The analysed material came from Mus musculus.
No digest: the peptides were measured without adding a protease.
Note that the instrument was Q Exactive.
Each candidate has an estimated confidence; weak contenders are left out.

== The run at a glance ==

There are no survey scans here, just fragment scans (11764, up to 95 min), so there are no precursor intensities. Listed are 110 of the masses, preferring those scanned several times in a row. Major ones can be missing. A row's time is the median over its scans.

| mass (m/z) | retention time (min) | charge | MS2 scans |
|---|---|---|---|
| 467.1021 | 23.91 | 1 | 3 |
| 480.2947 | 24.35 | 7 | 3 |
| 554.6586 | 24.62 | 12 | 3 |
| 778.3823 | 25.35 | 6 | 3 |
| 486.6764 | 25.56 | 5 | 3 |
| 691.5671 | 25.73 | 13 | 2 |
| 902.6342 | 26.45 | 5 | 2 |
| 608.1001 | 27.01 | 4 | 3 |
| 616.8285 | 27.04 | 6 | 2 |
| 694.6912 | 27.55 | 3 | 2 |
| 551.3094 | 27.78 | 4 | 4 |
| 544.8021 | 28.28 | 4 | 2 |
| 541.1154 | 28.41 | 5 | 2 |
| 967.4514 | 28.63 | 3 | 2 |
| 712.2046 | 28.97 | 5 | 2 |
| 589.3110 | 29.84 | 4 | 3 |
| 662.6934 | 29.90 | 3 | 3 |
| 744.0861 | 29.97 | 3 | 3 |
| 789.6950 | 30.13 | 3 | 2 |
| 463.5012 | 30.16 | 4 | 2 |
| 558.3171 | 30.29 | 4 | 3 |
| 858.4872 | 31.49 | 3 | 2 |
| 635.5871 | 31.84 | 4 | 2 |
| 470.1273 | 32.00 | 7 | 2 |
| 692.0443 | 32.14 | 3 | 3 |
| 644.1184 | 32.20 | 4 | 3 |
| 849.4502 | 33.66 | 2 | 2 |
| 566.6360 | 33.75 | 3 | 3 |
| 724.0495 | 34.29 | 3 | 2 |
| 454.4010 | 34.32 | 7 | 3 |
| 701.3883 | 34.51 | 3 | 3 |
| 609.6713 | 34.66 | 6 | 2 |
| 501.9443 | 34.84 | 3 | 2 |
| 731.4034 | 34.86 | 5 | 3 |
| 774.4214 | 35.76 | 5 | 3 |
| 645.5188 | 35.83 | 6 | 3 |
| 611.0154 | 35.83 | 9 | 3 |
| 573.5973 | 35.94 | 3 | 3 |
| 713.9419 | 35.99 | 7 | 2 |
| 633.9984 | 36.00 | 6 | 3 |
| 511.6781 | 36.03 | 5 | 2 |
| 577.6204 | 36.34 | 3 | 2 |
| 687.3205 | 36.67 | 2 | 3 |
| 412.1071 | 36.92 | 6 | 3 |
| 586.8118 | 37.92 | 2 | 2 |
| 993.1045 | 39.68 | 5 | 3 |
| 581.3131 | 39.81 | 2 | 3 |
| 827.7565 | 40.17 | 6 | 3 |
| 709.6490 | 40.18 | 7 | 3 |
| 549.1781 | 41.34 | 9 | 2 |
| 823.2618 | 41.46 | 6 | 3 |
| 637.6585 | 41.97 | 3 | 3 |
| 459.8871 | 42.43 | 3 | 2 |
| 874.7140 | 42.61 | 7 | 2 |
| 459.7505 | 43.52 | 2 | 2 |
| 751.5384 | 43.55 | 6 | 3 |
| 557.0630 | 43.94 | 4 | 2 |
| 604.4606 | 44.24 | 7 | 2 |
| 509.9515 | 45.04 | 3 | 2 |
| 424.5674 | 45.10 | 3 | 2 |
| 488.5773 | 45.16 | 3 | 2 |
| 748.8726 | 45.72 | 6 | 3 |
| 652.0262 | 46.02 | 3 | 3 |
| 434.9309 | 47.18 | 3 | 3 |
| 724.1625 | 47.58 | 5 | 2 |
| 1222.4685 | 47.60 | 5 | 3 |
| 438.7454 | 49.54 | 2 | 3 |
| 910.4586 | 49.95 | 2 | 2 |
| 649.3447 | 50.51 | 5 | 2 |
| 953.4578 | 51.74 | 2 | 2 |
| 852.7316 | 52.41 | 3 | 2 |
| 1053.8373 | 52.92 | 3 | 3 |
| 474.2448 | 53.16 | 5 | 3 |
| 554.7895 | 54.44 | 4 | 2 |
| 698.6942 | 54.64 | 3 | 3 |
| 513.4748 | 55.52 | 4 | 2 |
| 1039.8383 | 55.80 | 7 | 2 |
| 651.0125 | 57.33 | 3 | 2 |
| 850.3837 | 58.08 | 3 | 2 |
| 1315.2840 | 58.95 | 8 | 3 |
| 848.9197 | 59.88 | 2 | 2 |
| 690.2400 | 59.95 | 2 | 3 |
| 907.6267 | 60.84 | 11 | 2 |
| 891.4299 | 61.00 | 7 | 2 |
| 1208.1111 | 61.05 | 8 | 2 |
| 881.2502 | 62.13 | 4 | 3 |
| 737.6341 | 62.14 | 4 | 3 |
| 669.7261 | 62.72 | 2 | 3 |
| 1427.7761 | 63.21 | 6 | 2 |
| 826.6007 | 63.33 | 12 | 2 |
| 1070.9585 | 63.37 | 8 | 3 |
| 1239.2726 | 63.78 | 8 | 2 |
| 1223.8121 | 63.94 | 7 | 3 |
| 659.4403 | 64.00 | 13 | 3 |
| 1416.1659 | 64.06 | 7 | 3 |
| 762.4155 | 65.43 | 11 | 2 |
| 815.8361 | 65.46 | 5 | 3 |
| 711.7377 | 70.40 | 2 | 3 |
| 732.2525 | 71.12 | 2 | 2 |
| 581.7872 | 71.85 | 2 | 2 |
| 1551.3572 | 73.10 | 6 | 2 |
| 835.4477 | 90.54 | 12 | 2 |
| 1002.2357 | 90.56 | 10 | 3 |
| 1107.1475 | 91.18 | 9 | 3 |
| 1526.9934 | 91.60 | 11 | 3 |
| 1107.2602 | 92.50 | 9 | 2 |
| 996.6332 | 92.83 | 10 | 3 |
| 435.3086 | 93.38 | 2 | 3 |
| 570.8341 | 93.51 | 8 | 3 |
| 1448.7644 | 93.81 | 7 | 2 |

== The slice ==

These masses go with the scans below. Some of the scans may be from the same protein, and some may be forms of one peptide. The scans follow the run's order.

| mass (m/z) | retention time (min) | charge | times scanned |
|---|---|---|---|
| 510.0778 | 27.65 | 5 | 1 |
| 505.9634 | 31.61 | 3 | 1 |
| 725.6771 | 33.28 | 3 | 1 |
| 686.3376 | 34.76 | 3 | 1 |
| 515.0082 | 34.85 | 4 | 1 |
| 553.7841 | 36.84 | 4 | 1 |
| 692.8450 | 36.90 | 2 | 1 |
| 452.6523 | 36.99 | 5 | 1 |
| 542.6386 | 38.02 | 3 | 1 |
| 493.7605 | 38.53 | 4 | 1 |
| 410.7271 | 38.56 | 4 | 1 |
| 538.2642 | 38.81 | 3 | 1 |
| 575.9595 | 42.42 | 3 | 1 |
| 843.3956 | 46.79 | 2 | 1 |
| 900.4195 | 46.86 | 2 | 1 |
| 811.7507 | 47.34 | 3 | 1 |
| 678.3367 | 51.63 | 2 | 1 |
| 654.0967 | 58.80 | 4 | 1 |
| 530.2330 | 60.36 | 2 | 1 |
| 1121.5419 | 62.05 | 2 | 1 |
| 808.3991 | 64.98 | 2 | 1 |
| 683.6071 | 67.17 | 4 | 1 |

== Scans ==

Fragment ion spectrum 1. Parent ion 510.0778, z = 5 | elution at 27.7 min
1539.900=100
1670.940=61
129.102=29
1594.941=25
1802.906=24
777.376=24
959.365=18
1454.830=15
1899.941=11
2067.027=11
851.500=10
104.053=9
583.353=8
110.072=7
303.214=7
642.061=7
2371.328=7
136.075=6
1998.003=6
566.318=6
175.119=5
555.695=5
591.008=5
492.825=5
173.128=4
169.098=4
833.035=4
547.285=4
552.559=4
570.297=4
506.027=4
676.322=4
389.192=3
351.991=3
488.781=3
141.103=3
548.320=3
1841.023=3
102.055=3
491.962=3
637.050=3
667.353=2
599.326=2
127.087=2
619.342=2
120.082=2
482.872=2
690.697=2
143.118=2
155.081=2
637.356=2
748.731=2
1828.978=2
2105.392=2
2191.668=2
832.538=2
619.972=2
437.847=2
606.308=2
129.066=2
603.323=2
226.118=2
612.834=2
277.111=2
Potential peptides: {"IGRGGRFGRKGVAINMVTEEDKR": 0.90}
Identified fragments:
* 1539.90 = b15+
* 1670.94 = b16+
* 777.38 = y6+
* 104.05 = imm(M)
* 303.21 = y2+
* 175.12 = y1+
* 547.29 = y4+
* 676.32 = y5+
* 389.19 = y6++
* 102.06 = imm(E)
* 120.08 = imm(F)
* 143.12 = a2+
* 748.73 = b21+++

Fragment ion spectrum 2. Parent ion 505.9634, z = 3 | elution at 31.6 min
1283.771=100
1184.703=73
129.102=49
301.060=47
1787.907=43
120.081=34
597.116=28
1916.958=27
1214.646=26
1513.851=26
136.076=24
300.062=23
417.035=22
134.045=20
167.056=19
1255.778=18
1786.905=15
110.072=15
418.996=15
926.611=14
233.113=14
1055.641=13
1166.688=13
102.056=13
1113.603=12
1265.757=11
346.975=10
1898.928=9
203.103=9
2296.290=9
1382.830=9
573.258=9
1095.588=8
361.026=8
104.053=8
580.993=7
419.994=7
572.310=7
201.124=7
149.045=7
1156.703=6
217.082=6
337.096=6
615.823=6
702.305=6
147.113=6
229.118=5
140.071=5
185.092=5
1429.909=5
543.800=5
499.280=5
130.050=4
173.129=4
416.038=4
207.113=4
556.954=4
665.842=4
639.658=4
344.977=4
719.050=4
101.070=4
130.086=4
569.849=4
Potential peptides: {"TRKIKTVVEEVVD": 0.90}
Identified fragments:
* 1283.77 = b11+
* 1184.70 = b10+
* 134.05 = y1+
* 1255.78 = a11+
* 926.61 = b8+
* 233.11 = y2+
* 1055.64 = b9+
* 1166.69 = b10-H2O+
* 102.06 = imm(E)
* 1113.60 = y10-NH3+
* 1265.76 = b11-H2O+
* 1382.83 = b12+
* 1156.70 = a10+

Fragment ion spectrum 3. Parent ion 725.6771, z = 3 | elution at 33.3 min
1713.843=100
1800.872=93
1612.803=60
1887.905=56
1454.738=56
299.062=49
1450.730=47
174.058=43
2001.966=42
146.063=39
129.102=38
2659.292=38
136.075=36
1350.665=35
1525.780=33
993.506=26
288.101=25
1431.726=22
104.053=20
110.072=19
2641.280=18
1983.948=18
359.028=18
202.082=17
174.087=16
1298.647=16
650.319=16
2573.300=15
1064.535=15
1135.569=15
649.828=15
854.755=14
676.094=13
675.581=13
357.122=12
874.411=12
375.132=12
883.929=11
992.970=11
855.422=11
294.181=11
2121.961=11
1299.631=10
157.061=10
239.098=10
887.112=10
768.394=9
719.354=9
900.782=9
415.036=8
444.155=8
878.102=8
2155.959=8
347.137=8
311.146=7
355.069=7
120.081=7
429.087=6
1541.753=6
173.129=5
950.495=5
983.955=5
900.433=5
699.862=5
Potential peptides: {"(+42.01)-MNSSTSAGVYANGNDNKKFK": 0.99}
Identified fragments:
* 1713.84 = y16+
* 1800.87 = y17+
* 1612.80 = y15+
* 1887.91 = y18+
* 1454.74 = y13+
* 174.06 = b1+
* 2001.97 = y19+
* 146.06 = a1+
* 129.10 = y1-H2O+
* 136.08 = imm(Y)
* 1525.78 = y14+
* 288.10 = b2+
* 104.05 = imm(M)
* 1983.95 = y19-H2O+
* 202.08 = internal-NS
* 174.09 = internal-NS-CO
* 1298.65 = y11+
* 1064.54 = y9+
* 1135.57 = y10+
* 649.83 = y11++
* 357.12 = b3-H2O+
* 375.13 = b3+
* 992.97 = y19-NH3++
* 294.18 = y2+
* 719.35 = y13-NH3++
* 444.16 = b4-H2O+
* 347.14 = a3+
* 120.08 = imm(F)
* 950.50 = y8+

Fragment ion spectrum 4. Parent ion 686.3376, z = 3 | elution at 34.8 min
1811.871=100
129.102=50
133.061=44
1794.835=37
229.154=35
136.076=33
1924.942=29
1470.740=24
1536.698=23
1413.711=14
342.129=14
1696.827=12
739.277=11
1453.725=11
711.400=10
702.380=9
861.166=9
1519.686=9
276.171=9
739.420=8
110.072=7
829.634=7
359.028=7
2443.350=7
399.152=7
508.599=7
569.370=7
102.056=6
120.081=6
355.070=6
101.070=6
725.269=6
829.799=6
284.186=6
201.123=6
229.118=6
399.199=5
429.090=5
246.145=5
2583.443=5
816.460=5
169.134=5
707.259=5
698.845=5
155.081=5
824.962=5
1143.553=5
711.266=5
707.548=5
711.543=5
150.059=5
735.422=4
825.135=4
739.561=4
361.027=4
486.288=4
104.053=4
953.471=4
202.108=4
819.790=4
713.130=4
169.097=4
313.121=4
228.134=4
Potential peptides: {"KFPGIKHEYQANGPEDLN": 0.90}
Identified fragments:
* 1811.87 = b16+
* 133.06 = y1+
* 1794.84 = b16-NH3+
* 136.08 = imm(Y)
* 1924.94 = b17+
* 1470.74 = b13+
* 1413.71 = b12+
* 342.13 = internal-PED
* 1696.83 = b15+
* 1453.73 = b13-NH3+
* 276.17 = b2+
* 110.07 = imm(H)
* 399.15 = internal-GPED
* 102.06 = imm(E)
* 120.08 = imm(F)
* 101.07 = imm(Q)
* 229.12 = y2-NH3+
* 246.15 = y2+
* 698.85 = b12-NH3++
* 155.08 = internal-PG
* 228.13 = y2-H2O+

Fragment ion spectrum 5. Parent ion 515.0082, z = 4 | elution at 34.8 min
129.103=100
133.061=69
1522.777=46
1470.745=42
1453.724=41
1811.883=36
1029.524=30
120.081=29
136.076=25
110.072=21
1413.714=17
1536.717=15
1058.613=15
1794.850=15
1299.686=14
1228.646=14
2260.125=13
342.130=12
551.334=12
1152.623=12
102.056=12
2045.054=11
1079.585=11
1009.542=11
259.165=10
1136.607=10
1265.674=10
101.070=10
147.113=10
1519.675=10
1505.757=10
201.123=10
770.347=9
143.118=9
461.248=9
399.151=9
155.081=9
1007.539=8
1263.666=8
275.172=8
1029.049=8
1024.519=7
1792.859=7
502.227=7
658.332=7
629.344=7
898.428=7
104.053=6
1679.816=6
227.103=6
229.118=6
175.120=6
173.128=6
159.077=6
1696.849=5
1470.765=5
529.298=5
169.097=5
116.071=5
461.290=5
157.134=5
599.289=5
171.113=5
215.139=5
Same neutral mass as scan 4, in a different charge state and at about the same time. Recurring here: that scan's b12+, b13+, b15+, b16+ and y1+.
Potential peptides: {"KFPGIKHEYQANGPEDLN": 0.90}
Identified fragments:
* 133.06 = y1+
* 1470.75 = b13+
* 1453.72 = b13-NH3+
* 1811.88 = b16+
* 120.08 = imm(F)
* 136.08 = imm(Y)
* 110.07 = imm(H)
* 1413.71 = b12+
* 1794.85 = b16-NH3+
* 1299.69 = b11+
* 1228.65 = b10+
* 342.13 = internal-PED
* 102.06 = imm(E)
* 101.07 = imm(Q)
* 399.15 = internal-GPED
* 1679.82 = b15-NH3+
* 229.12 = y2-NH3+
* 1696.85 = b15+

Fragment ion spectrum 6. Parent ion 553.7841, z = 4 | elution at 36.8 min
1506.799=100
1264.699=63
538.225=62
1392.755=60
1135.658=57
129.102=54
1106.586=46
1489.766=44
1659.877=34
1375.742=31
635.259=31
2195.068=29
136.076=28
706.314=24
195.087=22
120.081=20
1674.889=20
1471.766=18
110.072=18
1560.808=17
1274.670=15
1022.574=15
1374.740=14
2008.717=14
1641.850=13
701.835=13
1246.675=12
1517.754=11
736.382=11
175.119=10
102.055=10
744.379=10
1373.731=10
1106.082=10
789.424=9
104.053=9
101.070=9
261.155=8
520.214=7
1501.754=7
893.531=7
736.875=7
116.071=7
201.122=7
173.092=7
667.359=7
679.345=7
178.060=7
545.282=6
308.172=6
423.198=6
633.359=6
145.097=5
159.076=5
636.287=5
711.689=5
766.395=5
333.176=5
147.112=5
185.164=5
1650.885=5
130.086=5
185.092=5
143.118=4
Potential peptides: {"GHLDDPANQEIERGKTYLR": 0.99}
Identified fragments:
* 1506.80 = y12+
* 1264.70 = y10+
* 538.23 = b5+
* 1392.76 = y11+
* 1135.66 = y9+
* 1489.77 = y12-NH3+
* 1375.74 = y11-NH3+
* 136.08 = imm(Y)
* 706.31 = b7+
* 195.09 = b2+
* 1674.89 = y14+
* 110.07 = imm(H)
* 1560.81 = y13-NH3+
* 1022.57 = y8+
* 1374.74 = y11-H2O+
* 175.12 = y1+
* 102.06 = imm(E)
* 789.42 = y13++
* 101.07 = imm(Q)
* 520.21 = b5-H2O+
* 893.53 = y7+
* 308.17 = b3+
* 423.20 = b4+

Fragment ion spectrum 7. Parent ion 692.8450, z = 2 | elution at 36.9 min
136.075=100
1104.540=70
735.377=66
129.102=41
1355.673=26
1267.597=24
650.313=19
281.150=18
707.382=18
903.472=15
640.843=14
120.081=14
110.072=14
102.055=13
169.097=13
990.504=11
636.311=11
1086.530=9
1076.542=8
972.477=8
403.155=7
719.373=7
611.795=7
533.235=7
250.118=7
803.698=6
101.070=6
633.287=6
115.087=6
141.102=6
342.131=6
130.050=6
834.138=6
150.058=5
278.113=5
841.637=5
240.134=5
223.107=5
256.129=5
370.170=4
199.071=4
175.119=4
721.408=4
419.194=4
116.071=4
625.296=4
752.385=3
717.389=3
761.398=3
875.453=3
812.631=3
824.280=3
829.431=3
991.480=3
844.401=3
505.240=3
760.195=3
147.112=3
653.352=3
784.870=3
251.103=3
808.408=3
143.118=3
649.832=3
Potential peptides: {"YSAARSVPASNYV": 0.95}
Identified fragments:
* 136.08 = imm(Y)
* 1104.54 = b11+
* 735.38 = b7+
* 1267.60 = b12+
* 650.31 = y6+
* 281.15 = y2+
* 707.38 = a7+
* 903.47 = b9+
* 169.10 = internal-PA
* 990.50 = b10+
* 636.31 = b6+
* 1086.53 = b11-H2O+
* 1076.54 = a11+
* 533.24 = internal-PASNY
* 250.12 = internal-NY-CO
* 633.29 = y6-NH3+
* 141.10 = internal-PA-CO
* 278.11 = internal-NY
* 223.11 = a2+
* 256.13 = internal-PAS
* 370.17 = internal-PASN
* 625.30 = b12-H2O++
* 251.10 = b2+

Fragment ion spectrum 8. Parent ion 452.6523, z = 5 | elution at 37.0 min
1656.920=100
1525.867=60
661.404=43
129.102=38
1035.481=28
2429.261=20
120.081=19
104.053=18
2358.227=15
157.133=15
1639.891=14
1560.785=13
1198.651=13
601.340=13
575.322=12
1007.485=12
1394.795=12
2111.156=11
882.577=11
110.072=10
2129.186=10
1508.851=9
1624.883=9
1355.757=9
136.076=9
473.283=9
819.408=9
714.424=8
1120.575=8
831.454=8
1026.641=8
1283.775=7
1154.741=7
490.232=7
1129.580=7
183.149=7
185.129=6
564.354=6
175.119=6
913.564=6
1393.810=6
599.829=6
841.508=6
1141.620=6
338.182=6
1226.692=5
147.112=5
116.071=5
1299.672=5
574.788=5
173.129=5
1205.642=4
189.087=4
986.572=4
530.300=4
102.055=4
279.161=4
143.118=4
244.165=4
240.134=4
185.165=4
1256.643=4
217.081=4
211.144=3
Potential peptides: {"MKETIMNQEKLAKLQAQVR": 0.99}
Identified fragments:
* 1656.92 = y14+
* 1525.87 = y13+
* 104.05 = imm(M)
* 157.13 = internal-LA-CO
* 1639.89 = y14-NH3+
* 601.34 = y5+
* 1394.80 = y12-NH3+
* 2111.16 = y18-NH3+
* 1508.85 = y13-NH3+
* 473.28 = y4+
* 714.42 = y6+
* 1026.64 = y9+
* 1283.78 = y11+
* 1154.74 = y10+
* 490.23 = b4+
* 185.13 = internal-LA
* 175.12 = y1+
* 913.56 = y8+
* 1393.81 = y12-H2O+
* 102.06 = imm(E)

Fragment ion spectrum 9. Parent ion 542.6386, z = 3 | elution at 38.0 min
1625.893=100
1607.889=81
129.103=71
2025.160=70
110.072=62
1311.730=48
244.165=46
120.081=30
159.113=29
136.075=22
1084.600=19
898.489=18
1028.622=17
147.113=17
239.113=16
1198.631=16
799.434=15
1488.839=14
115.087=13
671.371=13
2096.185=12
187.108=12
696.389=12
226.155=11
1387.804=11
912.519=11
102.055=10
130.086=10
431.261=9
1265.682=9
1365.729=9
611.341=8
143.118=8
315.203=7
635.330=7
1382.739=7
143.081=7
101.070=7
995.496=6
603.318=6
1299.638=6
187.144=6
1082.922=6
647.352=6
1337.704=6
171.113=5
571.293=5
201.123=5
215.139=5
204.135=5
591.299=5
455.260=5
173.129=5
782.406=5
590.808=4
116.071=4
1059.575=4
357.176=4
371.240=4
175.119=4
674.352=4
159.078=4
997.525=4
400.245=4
Potential peptides: {"HTISKFLQENLAPK": 0.99}
Identified fragments:
* 1625.89 = prec+
* 129.10 = y1-H2O+
* 110.07 = imm(H)
* 1311.73 = b11+
* 244.17 = y2+
* 120.08 = imm(F)
* 1084.60 = b9+
* 147.11 = y1+
* 239.11 = b2+
* 1198.63 = b10+
* 799.43 = y7+
* 1488.84 = y13+
* 671.37 = y6+
* 696.39 = b6-H2O+
* 226.16 = y2-H2O+
* 1387.80 = y12+
* 912.52 = y8+
* 102.06 = imm(E)
* 130.09 = y1-NH3+
* 1365.73 = b12-NH3+
* 315.20 = y3+
* 1382.74 = b12+
* 101.07 = imm(Q)
* 647.35 = b11-H2O++
* 591.30 = b10-NH3++
* 782.41 = y7-NH3+
* 590.81 = b10-H2O++
* 1059.58 = y9+
* 357.18 = internal-ENL

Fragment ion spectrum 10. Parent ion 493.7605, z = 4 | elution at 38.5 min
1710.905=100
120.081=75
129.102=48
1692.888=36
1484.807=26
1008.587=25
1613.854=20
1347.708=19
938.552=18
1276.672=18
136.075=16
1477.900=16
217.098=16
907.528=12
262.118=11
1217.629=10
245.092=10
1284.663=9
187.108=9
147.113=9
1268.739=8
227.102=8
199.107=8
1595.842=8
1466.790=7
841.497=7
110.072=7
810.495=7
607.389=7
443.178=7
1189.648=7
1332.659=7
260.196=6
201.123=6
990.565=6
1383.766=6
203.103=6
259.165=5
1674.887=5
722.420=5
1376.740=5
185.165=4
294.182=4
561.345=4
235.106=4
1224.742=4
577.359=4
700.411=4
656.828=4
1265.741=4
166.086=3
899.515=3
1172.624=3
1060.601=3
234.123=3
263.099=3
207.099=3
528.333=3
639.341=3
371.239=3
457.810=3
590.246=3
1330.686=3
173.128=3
Potential peptides: {"FNPETDFLTGKDGKKFK": 0.99}
Identified fragments:
* 1710.91 = y15+
* 120.08 = imm(F)
* 129.10 = y1-H2O+
* 1692.89 = y15-H2O+
* 1484.81 = y13+
* 1008.59 = y9+
* 1613.85 = y14+
* 907.53 = y8+
* 262.12 = b2+
* 245.09 = b2-NH3+
* 147.11 = y1+
* 1268.74 = y11+
* 227.10 = internal-PE
* 199.11 = internal-PE-CO
* 1595.84 = y14-H2O+
* 1466.79 = y13-H2O+
* 607.39 = y5+
* 443.18 = internal-PETD
* 990.57 = y9-H2O+
* 1383.77 = y12+
* 722.42 = y6+
* 294.18 = y2+
* 561.35 = y10++
* 234.12 = a2+
* 590.25 = internal-PETDF

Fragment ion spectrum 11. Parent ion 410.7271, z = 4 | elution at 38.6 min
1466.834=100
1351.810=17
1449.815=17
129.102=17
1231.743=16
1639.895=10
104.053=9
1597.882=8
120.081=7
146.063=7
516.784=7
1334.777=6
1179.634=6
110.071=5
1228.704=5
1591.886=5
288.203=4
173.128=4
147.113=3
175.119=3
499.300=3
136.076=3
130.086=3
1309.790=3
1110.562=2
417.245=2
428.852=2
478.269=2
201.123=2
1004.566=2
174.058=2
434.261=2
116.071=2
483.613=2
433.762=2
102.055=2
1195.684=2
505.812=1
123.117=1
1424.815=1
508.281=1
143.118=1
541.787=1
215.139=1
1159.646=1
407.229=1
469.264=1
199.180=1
Potential peptides: {"(+42.01)-MDMKRRIHLELR": 0.99}
Identified fragments:
* 1466.83 = y11+
* 1351.81 = y10+
* 1449.82 = y11-NH3+
* 1639.90 = prec+
* 104.05 = imm(M)
* 146.06 = a1+
* 1334.78 = y10-NH3+
* 110.07 = imm(H)
* 288.20 = y2+
* 175.12 = y1+
* 1110.56 = b8+
* 417.25 = y3+
* 174.06 = b1+
* 102.06 = imm(E)

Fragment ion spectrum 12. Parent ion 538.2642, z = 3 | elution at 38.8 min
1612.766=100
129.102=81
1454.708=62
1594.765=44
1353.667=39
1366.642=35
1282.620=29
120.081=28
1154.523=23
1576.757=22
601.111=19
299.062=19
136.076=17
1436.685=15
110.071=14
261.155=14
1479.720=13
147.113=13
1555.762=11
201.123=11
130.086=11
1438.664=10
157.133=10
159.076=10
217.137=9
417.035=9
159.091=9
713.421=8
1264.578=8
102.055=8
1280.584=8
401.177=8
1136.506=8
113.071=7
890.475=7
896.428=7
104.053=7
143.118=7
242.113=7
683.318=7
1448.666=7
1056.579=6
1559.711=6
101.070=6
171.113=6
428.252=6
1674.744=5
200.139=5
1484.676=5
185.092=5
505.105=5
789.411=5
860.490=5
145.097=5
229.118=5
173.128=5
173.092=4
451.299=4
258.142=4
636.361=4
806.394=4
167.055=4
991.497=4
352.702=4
Potential peptides: {"GTTAKEEMERFWK": 0.99}
Identified fragments:
* 1612.77 = prec+
* 129.10 = y1-H2O+
* 1454.71 = y11+
* 1353.67 = y10+
* 1282.62 = y9+
* 120.08 = imm(F)
* 1154.52 = y8+
* 1436.69 = y11-H2O+
* 147.11 = y1+
* 1555.76 = y12+
* 130.09 = y1-NH3+
* 159.08 = b2+
* 159.09 = imm(W)
* 102.06 = imm(E)
* 1280.58 = b11+
* 1136.51 = y8-H2O+
* 896.43 = y6+
* 104.05 = imm(M)
* 242.11 = b3-H2O+
* 1448.67 = b12-H2O+
* 636.36 = y4+

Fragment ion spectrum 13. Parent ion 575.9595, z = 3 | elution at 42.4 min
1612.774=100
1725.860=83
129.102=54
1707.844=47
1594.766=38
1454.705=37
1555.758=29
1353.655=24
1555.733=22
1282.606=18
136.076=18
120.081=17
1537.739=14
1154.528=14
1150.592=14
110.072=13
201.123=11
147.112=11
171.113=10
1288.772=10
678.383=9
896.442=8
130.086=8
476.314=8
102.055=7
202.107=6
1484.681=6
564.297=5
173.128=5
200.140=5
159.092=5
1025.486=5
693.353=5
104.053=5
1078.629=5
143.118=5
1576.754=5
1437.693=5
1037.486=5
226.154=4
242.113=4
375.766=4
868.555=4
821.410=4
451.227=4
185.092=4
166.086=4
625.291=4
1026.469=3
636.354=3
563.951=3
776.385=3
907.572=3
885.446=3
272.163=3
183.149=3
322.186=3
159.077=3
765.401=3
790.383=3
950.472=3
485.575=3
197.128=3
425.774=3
Against scan 12, this peptide measures about 113.09 Da heavier. Shared peaks include that scan's y1+, y4+, y6+, y8+, y10+, y11+ and y12+. Moved by the same mass: scan 12's b2+ to 272.16 (b3+ here).
Potential peptides: {"LGTTAKEEMERFWK": 0.99}
Identified fragments:
* 1612.77 = y13+
* 1725.86 = prec+
* 129.10 = y1-H2O+
* 1594.77 = y13-H2O+
* 1454.71 = y11+
* 1555.76 = y12+
* 1353.66 = y10+
* 120.08 = imm(F)
* 1537.74 = y12-H2O+
* 1154.53 = y8+
* 147.11 = y1+
* 171.11 = b2+
* 896.44 = y6+
* 130.09 = y1-NH3+
* 102.06 = imm(E)
* 200.14 = internal-AK
* 159.09 = imm(W)
* 1025.49 = y7+
* 104.05 = imm(M)
* 143.12 = a2+
* 1437.69 = y11-NH3+
* 636.35 = y4+
* 272.16 = b3+
* 159.08 = internal-GT
* 765.40 = y5+
* 790.38 = b13++
* 485.58 = y11+++

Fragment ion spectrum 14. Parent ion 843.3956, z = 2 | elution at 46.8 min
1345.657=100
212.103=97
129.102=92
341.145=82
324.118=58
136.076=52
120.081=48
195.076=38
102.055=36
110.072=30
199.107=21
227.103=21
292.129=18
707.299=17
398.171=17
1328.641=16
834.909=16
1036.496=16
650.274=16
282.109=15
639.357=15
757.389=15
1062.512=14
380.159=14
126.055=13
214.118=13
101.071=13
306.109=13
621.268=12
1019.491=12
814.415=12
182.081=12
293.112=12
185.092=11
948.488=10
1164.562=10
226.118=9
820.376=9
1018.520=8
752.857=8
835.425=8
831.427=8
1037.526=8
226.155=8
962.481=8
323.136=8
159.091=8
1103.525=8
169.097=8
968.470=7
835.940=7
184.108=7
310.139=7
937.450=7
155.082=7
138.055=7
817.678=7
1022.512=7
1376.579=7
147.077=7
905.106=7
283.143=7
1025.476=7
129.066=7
Potential peptides: {"NPEPWNKLGPNEQY": 0.90}
Identified fragments:
* 1345.66 = y11+
* 212.10 = b2+
* 341.15 = b3+
* 324.12 = b3-NH3+
* 136.08 = imm(Y)
* 195.08 = b2-NH3+
* 102.06 = imm(E)
* 199.11 = internal-PE-CO
* 227.10 = internal-PE
* 292.13 = y2-H2O+
* 707.30 = y6+
* 1328.64 = y11-NH3+
* 650.27 = y5+
* 639.36 = internal-PWNKL
* 1062.51 = y9+
* 101.07 = imm(Q)
* 1019.49 = b9-NH3+
* 182.08 = y1+
* 293.11 = y2-NH3+
* 948.49 = y8+
* 820.38 = y7+
* 1018.52 = b9-H2O+
* 752.86 = b13++
* 962.48 = b8-NH3+
* 323.14 = b3-H2O+
* 159.09 = imm(W)
* 184.11 = a2+
* 310.14 = y2+
* 155.08 = internal-GP

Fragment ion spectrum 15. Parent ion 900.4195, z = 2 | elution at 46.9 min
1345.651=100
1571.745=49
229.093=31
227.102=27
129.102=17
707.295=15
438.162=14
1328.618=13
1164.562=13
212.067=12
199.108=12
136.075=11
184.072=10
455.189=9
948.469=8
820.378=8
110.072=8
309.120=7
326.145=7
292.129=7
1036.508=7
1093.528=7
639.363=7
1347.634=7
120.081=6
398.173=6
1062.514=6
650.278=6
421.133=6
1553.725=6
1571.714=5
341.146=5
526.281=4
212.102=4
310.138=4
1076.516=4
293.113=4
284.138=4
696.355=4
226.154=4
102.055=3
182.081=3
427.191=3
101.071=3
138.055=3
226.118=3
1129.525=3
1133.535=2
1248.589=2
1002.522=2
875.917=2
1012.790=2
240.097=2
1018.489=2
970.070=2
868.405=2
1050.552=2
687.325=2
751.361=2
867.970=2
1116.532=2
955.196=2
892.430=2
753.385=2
Compared with scan 14, this peptide measures about 114.05 Da heavier. Shared peaks include that scan's y1+, y2+, y5+, y6+, y7+, y8+, y9+ and y11+. Shifted by that mass: scan 14's b2+ to 326.15 (b3+ here), b3+ to 455.19 (b4+ here).
Potential peptides: {"NNPEPWNKLGPNEQY": 0.99}
Identified fragments:
* 1345.65 = y11+
* 1571.75 = y13+
* 229.09 = b2+
* 227.10 = internal-PE
* 707.30 = y6+
* 438.16 = b4-NH3+
* 1328.62 = y11-NH3+
* 212.07 = b2-NH3+
* 199.11 = internal-PE-CO
* 136.08 = imm(Y)
* 455.19 = b4+
* 948.47 = y8+
* 820.38 = y7+
* 309.12 = b3-NH3+
* 326.15 = b3+
* 292.13 = y2-H2O+
* 1093.53 = b9+
* 639.36 = internal-PWNKL
* 1062.51 = y9+
* 650.28 = y5+
* 1553.73 = y13-H2O+
* 341.15 = internal-NPE
* 212.10 = internal-NP
* 310.14 = y2+
* 1076.52 = b9-NH3+
* 293.11 = y2-NH3+
* 284.14 = internal-PW
* 102.06 = imm(E)
* 182.08 = y1+
* 427.19 = a4+
* 101.07 = imm(Q)
* 1133.54 = b10-NH3+
* 1248.59 = y10+

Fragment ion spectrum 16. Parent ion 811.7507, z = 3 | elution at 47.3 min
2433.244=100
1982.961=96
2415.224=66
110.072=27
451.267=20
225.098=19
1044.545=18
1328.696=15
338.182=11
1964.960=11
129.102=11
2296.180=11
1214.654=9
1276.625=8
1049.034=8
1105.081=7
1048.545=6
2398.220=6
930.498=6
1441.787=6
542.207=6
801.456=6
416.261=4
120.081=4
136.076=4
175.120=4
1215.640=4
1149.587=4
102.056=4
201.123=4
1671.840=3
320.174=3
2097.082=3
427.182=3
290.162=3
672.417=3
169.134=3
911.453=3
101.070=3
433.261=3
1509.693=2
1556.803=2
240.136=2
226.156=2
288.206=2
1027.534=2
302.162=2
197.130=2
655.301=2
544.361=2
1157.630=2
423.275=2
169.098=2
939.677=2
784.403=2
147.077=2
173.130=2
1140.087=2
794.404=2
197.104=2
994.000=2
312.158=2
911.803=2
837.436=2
Potential peptides: {"HSILPVDDDINGLNEEQKQLR": 0.99}
Identified fragments:
* 2433.24 = prec+
* 1982.96 = y17+
* 110.07 = imm(H)
* 451.27 = b4+
* 225.10 = b2+
* 1044.55 = y8+
* 1328.70 = y11+
* 338.18 = b3+
* 1964.96 = y17-H2O+
* 2296.18 = y20+
* 1214.65 = y10+
* 1276.63 = b12+
* 1105.08 = y19++
* 1048.55 = y18++
* 930.50 = y7+
* 1441.79 = y12+
* 542.21 = internal-PVDDD
* 801.46 = y6+
* 416.26 = y3+
* 175.12 = y1+
* 102.06 = imm(E)
* 201.12 = internal-SI
* 1671.84 = y14+
* 320.17 = b3-H2O+
* 427.18 = internal-PVDD
* 672.42 = y5+
* 169.13 = internal-PV-CO
* 101.07 = imm(Q)
* 433.26 = b4-H2O+
* 1556.80 = y13+
* 288.21 = y2+
* 1027.53 = y8-NH3+
* 197.13 = internal-PV
* 544.36 = y4+
* 1157.63 = y9+
* 423.28 = a4+
* 173.13 = internal-SI-CO
* 1140.09 = y20-NH3++
* 197.10 = a2+
* 312.16 = internal-PVD

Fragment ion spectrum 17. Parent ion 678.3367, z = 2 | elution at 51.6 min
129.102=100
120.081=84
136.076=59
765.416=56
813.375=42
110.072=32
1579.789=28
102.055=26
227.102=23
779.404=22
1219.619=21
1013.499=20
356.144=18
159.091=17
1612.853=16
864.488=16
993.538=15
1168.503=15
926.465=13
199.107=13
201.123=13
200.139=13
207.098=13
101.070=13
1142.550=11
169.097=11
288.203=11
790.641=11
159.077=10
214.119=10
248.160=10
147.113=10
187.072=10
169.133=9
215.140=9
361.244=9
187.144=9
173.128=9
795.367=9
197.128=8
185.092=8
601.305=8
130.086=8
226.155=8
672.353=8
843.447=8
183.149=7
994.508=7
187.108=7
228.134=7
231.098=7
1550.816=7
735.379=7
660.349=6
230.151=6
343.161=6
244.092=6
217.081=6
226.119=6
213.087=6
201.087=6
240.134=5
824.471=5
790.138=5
Potential peptides: {"VNESFGFTADLR": 0.75}
Identified fragments:
* 120.08 = imm(F)
* 102.06 = imm(E)
* 779.40 = y7+
* 1013.50 = y9+
* 926.47 = y8+
* 1142.55 = y10+
* 288.20 = y2+
* 214.12 = b2+
* 343.16 = b3+

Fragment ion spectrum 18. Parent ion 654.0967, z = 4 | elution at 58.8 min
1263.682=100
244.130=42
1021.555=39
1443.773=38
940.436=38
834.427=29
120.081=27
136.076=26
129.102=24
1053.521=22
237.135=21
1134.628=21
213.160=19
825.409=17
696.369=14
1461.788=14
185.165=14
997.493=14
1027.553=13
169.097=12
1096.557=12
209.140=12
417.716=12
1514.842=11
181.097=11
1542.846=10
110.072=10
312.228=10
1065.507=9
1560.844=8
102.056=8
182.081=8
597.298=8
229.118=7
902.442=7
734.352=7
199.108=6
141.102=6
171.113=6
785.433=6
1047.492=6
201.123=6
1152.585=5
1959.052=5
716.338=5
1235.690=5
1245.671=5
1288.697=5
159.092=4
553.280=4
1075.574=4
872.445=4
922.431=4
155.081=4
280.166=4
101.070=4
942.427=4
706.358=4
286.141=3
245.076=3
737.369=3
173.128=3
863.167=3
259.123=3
Potential peptides: {"HVPRAVFVDLEPTVIDEVRTGTY": 0.99}
Identified fragments:
* 1263.68 = b11+
* 1021.56 = b9+
* 1443.77 = b13-H2O+
* 940.44 = y8+
* 120.08 = imm(F)
* 136.08 = imm(Y)
* 1053.52 = y9+
* 237.14 = b2+
* 1134.63 = b10+
* 213.16 = internal-VI
* 825.41 = y7+
* 696.37 = y6+
* 1461.79 = b13+
* 185.17 = internal-VI-CO
* 209.14 = a2+
* 181.10 = internal-PT-H2O
* 1542.85 = b14-H2O+
* 110.07 = imm(H)
* 1560.84 = b14+
* 102.06 = imm(E)
* 182.08 = y1+
* 597.30 = y5+
* 229.12 = internal-DL
* 199.11 = internal-PT
* 171.11 = internal-AV
* 201.12 = internal-TV
* 1152.59 = y10+
* 1235.69 = a11+
* 1245.67 = b11-H2O+
* 922.43 = y8-H2O+
* 245.08 = internal-DE
* 173.13 = internal-TV-CO

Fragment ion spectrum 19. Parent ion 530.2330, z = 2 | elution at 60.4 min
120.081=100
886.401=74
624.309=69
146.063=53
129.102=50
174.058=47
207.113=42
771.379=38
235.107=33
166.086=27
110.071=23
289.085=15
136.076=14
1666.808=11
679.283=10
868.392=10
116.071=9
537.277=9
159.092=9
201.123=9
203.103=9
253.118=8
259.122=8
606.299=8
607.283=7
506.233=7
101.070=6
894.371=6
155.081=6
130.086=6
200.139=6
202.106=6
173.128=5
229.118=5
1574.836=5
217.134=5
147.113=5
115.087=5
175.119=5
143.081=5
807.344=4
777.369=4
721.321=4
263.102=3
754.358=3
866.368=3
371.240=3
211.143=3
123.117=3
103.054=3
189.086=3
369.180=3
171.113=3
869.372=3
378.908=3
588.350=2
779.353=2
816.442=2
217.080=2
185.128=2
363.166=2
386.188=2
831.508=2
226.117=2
Potential peptides: {"(+42.01)-MDFSRQSF": 0.99}
Identified fragments:
* 120.08 = imm(F)
* 886.40 = y7+
* 624.31 = y5+
* 146.06 = a1+
* 174.06 = b1+
* 771.38 = y6+
* 235.11 = y2-H2O+
* 166.09 = y1+
* 289.09 = b2+
* 679.28 = b5+
* 868.39 = y7-H2O+
* 537.28 = y4+
* 253.12 = y2+
* 606.30 = y5-H2O+
* 607.28 = y5-NH3+
* 506.23 = internal-DFSR
* 101.07 = imm(Q)
* 894.37 = b7+
* 807.34 = b6+
* 263.10 = internal-DF
* 754.36 = y6-NH3+
* 869.37 = y7-NH3+
* 779.35 = a6+
* 363.17 = y3-H2O+
* 386.19 = y6++

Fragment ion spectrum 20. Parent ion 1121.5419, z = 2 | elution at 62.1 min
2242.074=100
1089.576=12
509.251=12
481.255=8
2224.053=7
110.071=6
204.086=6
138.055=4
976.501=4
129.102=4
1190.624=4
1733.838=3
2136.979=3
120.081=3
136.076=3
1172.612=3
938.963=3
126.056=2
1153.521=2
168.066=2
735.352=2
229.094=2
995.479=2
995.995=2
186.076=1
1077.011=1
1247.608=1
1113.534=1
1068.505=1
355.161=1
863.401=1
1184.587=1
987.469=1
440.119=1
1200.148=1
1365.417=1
Potential peptides: {"(-17.03)-QLFHPEQLITGKEDAANNYA": 0.90}
Identified fragments:
* 2242.07 = prec+
* 1089.58 = b9+
* 509.25 = b4+
* 481.26 = a4+
* 110.07 = imm(H)
* 976.50 = b8+
* 1190.62 = b10+
* 1733.84 = y16+
* 120.08 = imm(F)
* 136.08 = imm(Y)
* 1172.61 = b10-H2O+
* 1153.52 = y11+
* 735.35 = b6+
* 995.48 = b18++
* 1077.01 = b19++
* 1068.51 = b19-NH3++
* 355.16 = b3-NH3+
* 863.40 = b7+

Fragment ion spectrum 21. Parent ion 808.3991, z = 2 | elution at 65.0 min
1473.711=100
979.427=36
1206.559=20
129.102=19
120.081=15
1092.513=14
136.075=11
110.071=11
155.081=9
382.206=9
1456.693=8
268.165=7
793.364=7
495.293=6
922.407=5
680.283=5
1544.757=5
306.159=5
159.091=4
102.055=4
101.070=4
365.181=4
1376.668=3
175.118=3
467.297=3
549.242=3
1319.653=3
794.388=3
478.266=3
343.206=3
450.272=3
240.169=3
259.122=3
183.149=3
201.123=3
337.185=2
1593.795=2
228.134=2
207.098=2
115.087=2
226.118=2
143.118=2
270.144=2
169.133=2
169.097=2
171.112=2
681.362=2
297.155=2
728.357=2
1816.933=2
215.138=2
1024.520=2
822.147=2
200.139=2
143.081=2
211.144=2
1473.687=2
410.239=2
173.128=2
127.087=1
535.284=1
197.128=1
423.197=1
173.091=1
Potential peptides: {"AAPGLNLGEIMNEMR": 0.99}
Identified fragments:
* 1473.71 = y13+
* 979.43 = y8+
* 1206.56 = y10+
* 1092.51 = y9+
* 155.08 = internal-PG
* 382.21 = internal-PGLN
* 1456.69 = y13-NH3+
* 268.17 = internal-PGL
* 793.36 = y6+
* 495.29 = internal-PGLNL
* 922.41 = y7+
* 680.28 = y5+
* 1544.76 = y14+
* 306.16 = y2+
* 102.06 = imm(E)
* 1376.67 = y12+
* 175.12 = y1+
* 549.24 = y4+
* 1319.65 = y11+
* 228.13 = internal-LN
* 115.09 = a2+
* 226.12 = internal-APG
* 143.12 = internal-GL-CO
* 169.10 = internal-AP
* 171.11 = internal-GL
* 297.16 = b4+
* 728.36 = y13-H2O++
* 200.14 = internal-LN-CO
* 143.08 = b2+
* 410.24 = b5+
* 127.09 = internal-PG-CO

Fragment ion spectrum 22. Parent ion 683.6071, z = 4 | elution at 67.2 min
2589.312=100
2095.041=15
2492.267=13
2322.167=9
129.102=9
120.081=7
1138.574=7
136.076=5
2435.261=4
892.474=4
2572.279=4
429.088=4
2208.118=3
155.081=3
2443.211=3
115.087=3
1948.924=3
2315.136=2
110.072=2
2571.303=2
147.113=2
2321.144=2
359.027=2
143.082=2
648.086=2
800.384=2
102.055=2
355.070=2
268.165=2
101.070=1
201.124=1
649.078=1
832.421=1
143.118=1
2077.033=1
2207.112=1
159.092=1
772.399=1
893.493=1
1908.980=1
Relative to scan 21, this peptide measures about 1115.62 Da heavier. Recurring here: that scan's b2+. Shifted by that mass: that scan's y6+ to 1908.98 (y15+ here), y8+ to 2095.04 (y17+ here), y9+ to 2208.12 (y18+ here), y10+ to 2322.17 (y19+ here), y11+ to 2435.26 (y20+ here).
Potential peptides: {"AAPGLNLGEIMNEMRQRYEVLAQK": 0.90}
Identified fragments:
* 2589.31 = y22+
* 2095.04 = y17+
* 2492.27 = y21+
* 2322.17 = y19+
* 129.10 = y1-H2O+
* 136.08 = imm(Y)
* 2435.26 = y20+
* 2572.28 = y22-NH3+
* 2208.12 = y18+
* 155.08 = internal-PG
* 115.09 = a2+
* 2571.30 = y22-H2O+
* 147.11 = y1+
* 143.08 = b2+
* 648.09 = y22++++
* 102.06 = imm(E)
* 268.17 = internal-PGL
* 101.07 = imm(Q)
* 2077.03 = y17-H2O+
* 1908.98 = y15+

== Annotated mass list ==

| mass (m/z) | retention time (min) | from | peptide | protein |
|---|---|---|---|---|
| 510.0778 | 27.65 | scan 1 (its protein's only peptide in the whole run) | IGRGGRFGRKGVAINMVTEEDKR | Eif4a1 (rests on one peptide) |
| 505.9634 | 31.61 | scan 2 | TRKIKTVVEEVVD | Krt20 (or a close relative) |
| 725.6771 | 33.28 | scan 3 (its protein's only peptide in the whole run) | (+42.01)-MNSSTSAGVYANGNDNKKFK | Ptbp3 (rests on one peptide) |
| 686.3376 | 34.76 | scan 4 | KFPGIKHEYQANGPEDLN | Dstn |
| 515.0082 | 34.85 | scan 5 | KFPGIKHEYQANGPEDLN | Dstn |
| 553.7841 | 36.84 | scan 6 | GHLDDPANQEIERGKTYLR | Aco2 |
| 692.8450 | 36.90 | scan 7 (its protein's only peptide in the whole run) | YSAARSVPASNYV | Cldn4 (rests on one peptide) |
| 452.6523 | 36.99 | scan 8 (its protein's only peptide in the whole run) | MKETIMNQEKLAKLQAQVR | Btf3 (rests on one peptide) |
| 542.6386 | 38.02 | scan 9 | HTISKFLQENLAPK | Ivd |
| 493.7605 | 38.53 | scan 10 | FNPETDFLTGKDGKKFK | Aco2 |
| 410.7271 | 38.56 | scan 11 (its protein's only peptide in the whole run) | (+42.01)-MDMKRRIHLELR | Anp32b (rests on one peptide) |
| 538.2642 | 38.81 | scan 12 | GTTAKEEMERFWK | Sdhc |
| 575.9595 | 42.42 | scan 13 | LGTTAKEEMERFWK | Sdhc |
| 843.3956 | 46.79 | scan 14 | NPEPWNKLGPNEQY | Ndufa4 |
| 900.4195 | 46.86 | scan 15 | NNPEPWNKLGPNEQY | Ndufa4 |
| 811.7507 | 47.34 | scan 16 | HSILPVDDDINGLNEEQKQLR | Ivd |
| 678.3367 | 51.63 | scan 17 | VNESFGFTADLR (uncertain) | Eef2, if the peptide is right |
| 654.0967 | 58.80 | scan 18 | HVPRAVFVDLEPTVIDEVRTGTY | Tuba1a (or a close relative) |
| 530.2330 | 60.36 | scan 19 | (+42.01)-MDFSRQSF | Krt20 (or a close relative) |
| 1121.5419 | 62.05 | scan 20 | (-17.03)-QLFHPEQLITGKEDAANNYA | Tuba1a (or a close relative) |
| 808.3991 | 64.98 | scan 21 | AAPGLNLGEIMNEMR | Krt20 (or a close relative) |
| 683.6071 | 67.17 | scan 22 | AAPGLNLGEIMNEMRQRYEVLAQK | Krt20 (or a close relative) |

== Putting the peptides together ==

- Scans 2, 19, 21 and 22: 4 peptides of Keratin, type I cytoskeletal 20 (Krt20, Q9D312). These scans cover residues 1-8, 236-259 and 404-416 of its 431 residues.
- Scans 6 and 10: 2 peptides of Aconitate hydratase, mitochondrial (Aco2, Q99KI0). These scans cover residues 72-90 and 507-523 of its 780 residues.
- Scans 9 and 16: 2 peptides of Isovaleryl-CoA dehydrogenase, mitochondrial (Ivd, Q9JHI5). These scans cover residues 31-65 of its 424 residues.
- Scans 12 and 13: 2 peptides of Succinate dehydrogenase cytochrome b560 subunit, mitochondrial (Sdhc, Q9CZB0). These scans cover residues 30-43 of its 169 residues.
- Scans 14 and 15: 2 peptides of Cytochrome c oxidase subunit NDUFA4 (Ndufa4, Q62425). These scans cover residues 49-63 of its 82 residues.
- Scans 18 and 20: 2 peptides of Tubulin alpha-1A chain (Tuba1a, P68369). These scans cover residues 61-83 and 85-104 of its 451 residues. Each could also come from a close relative.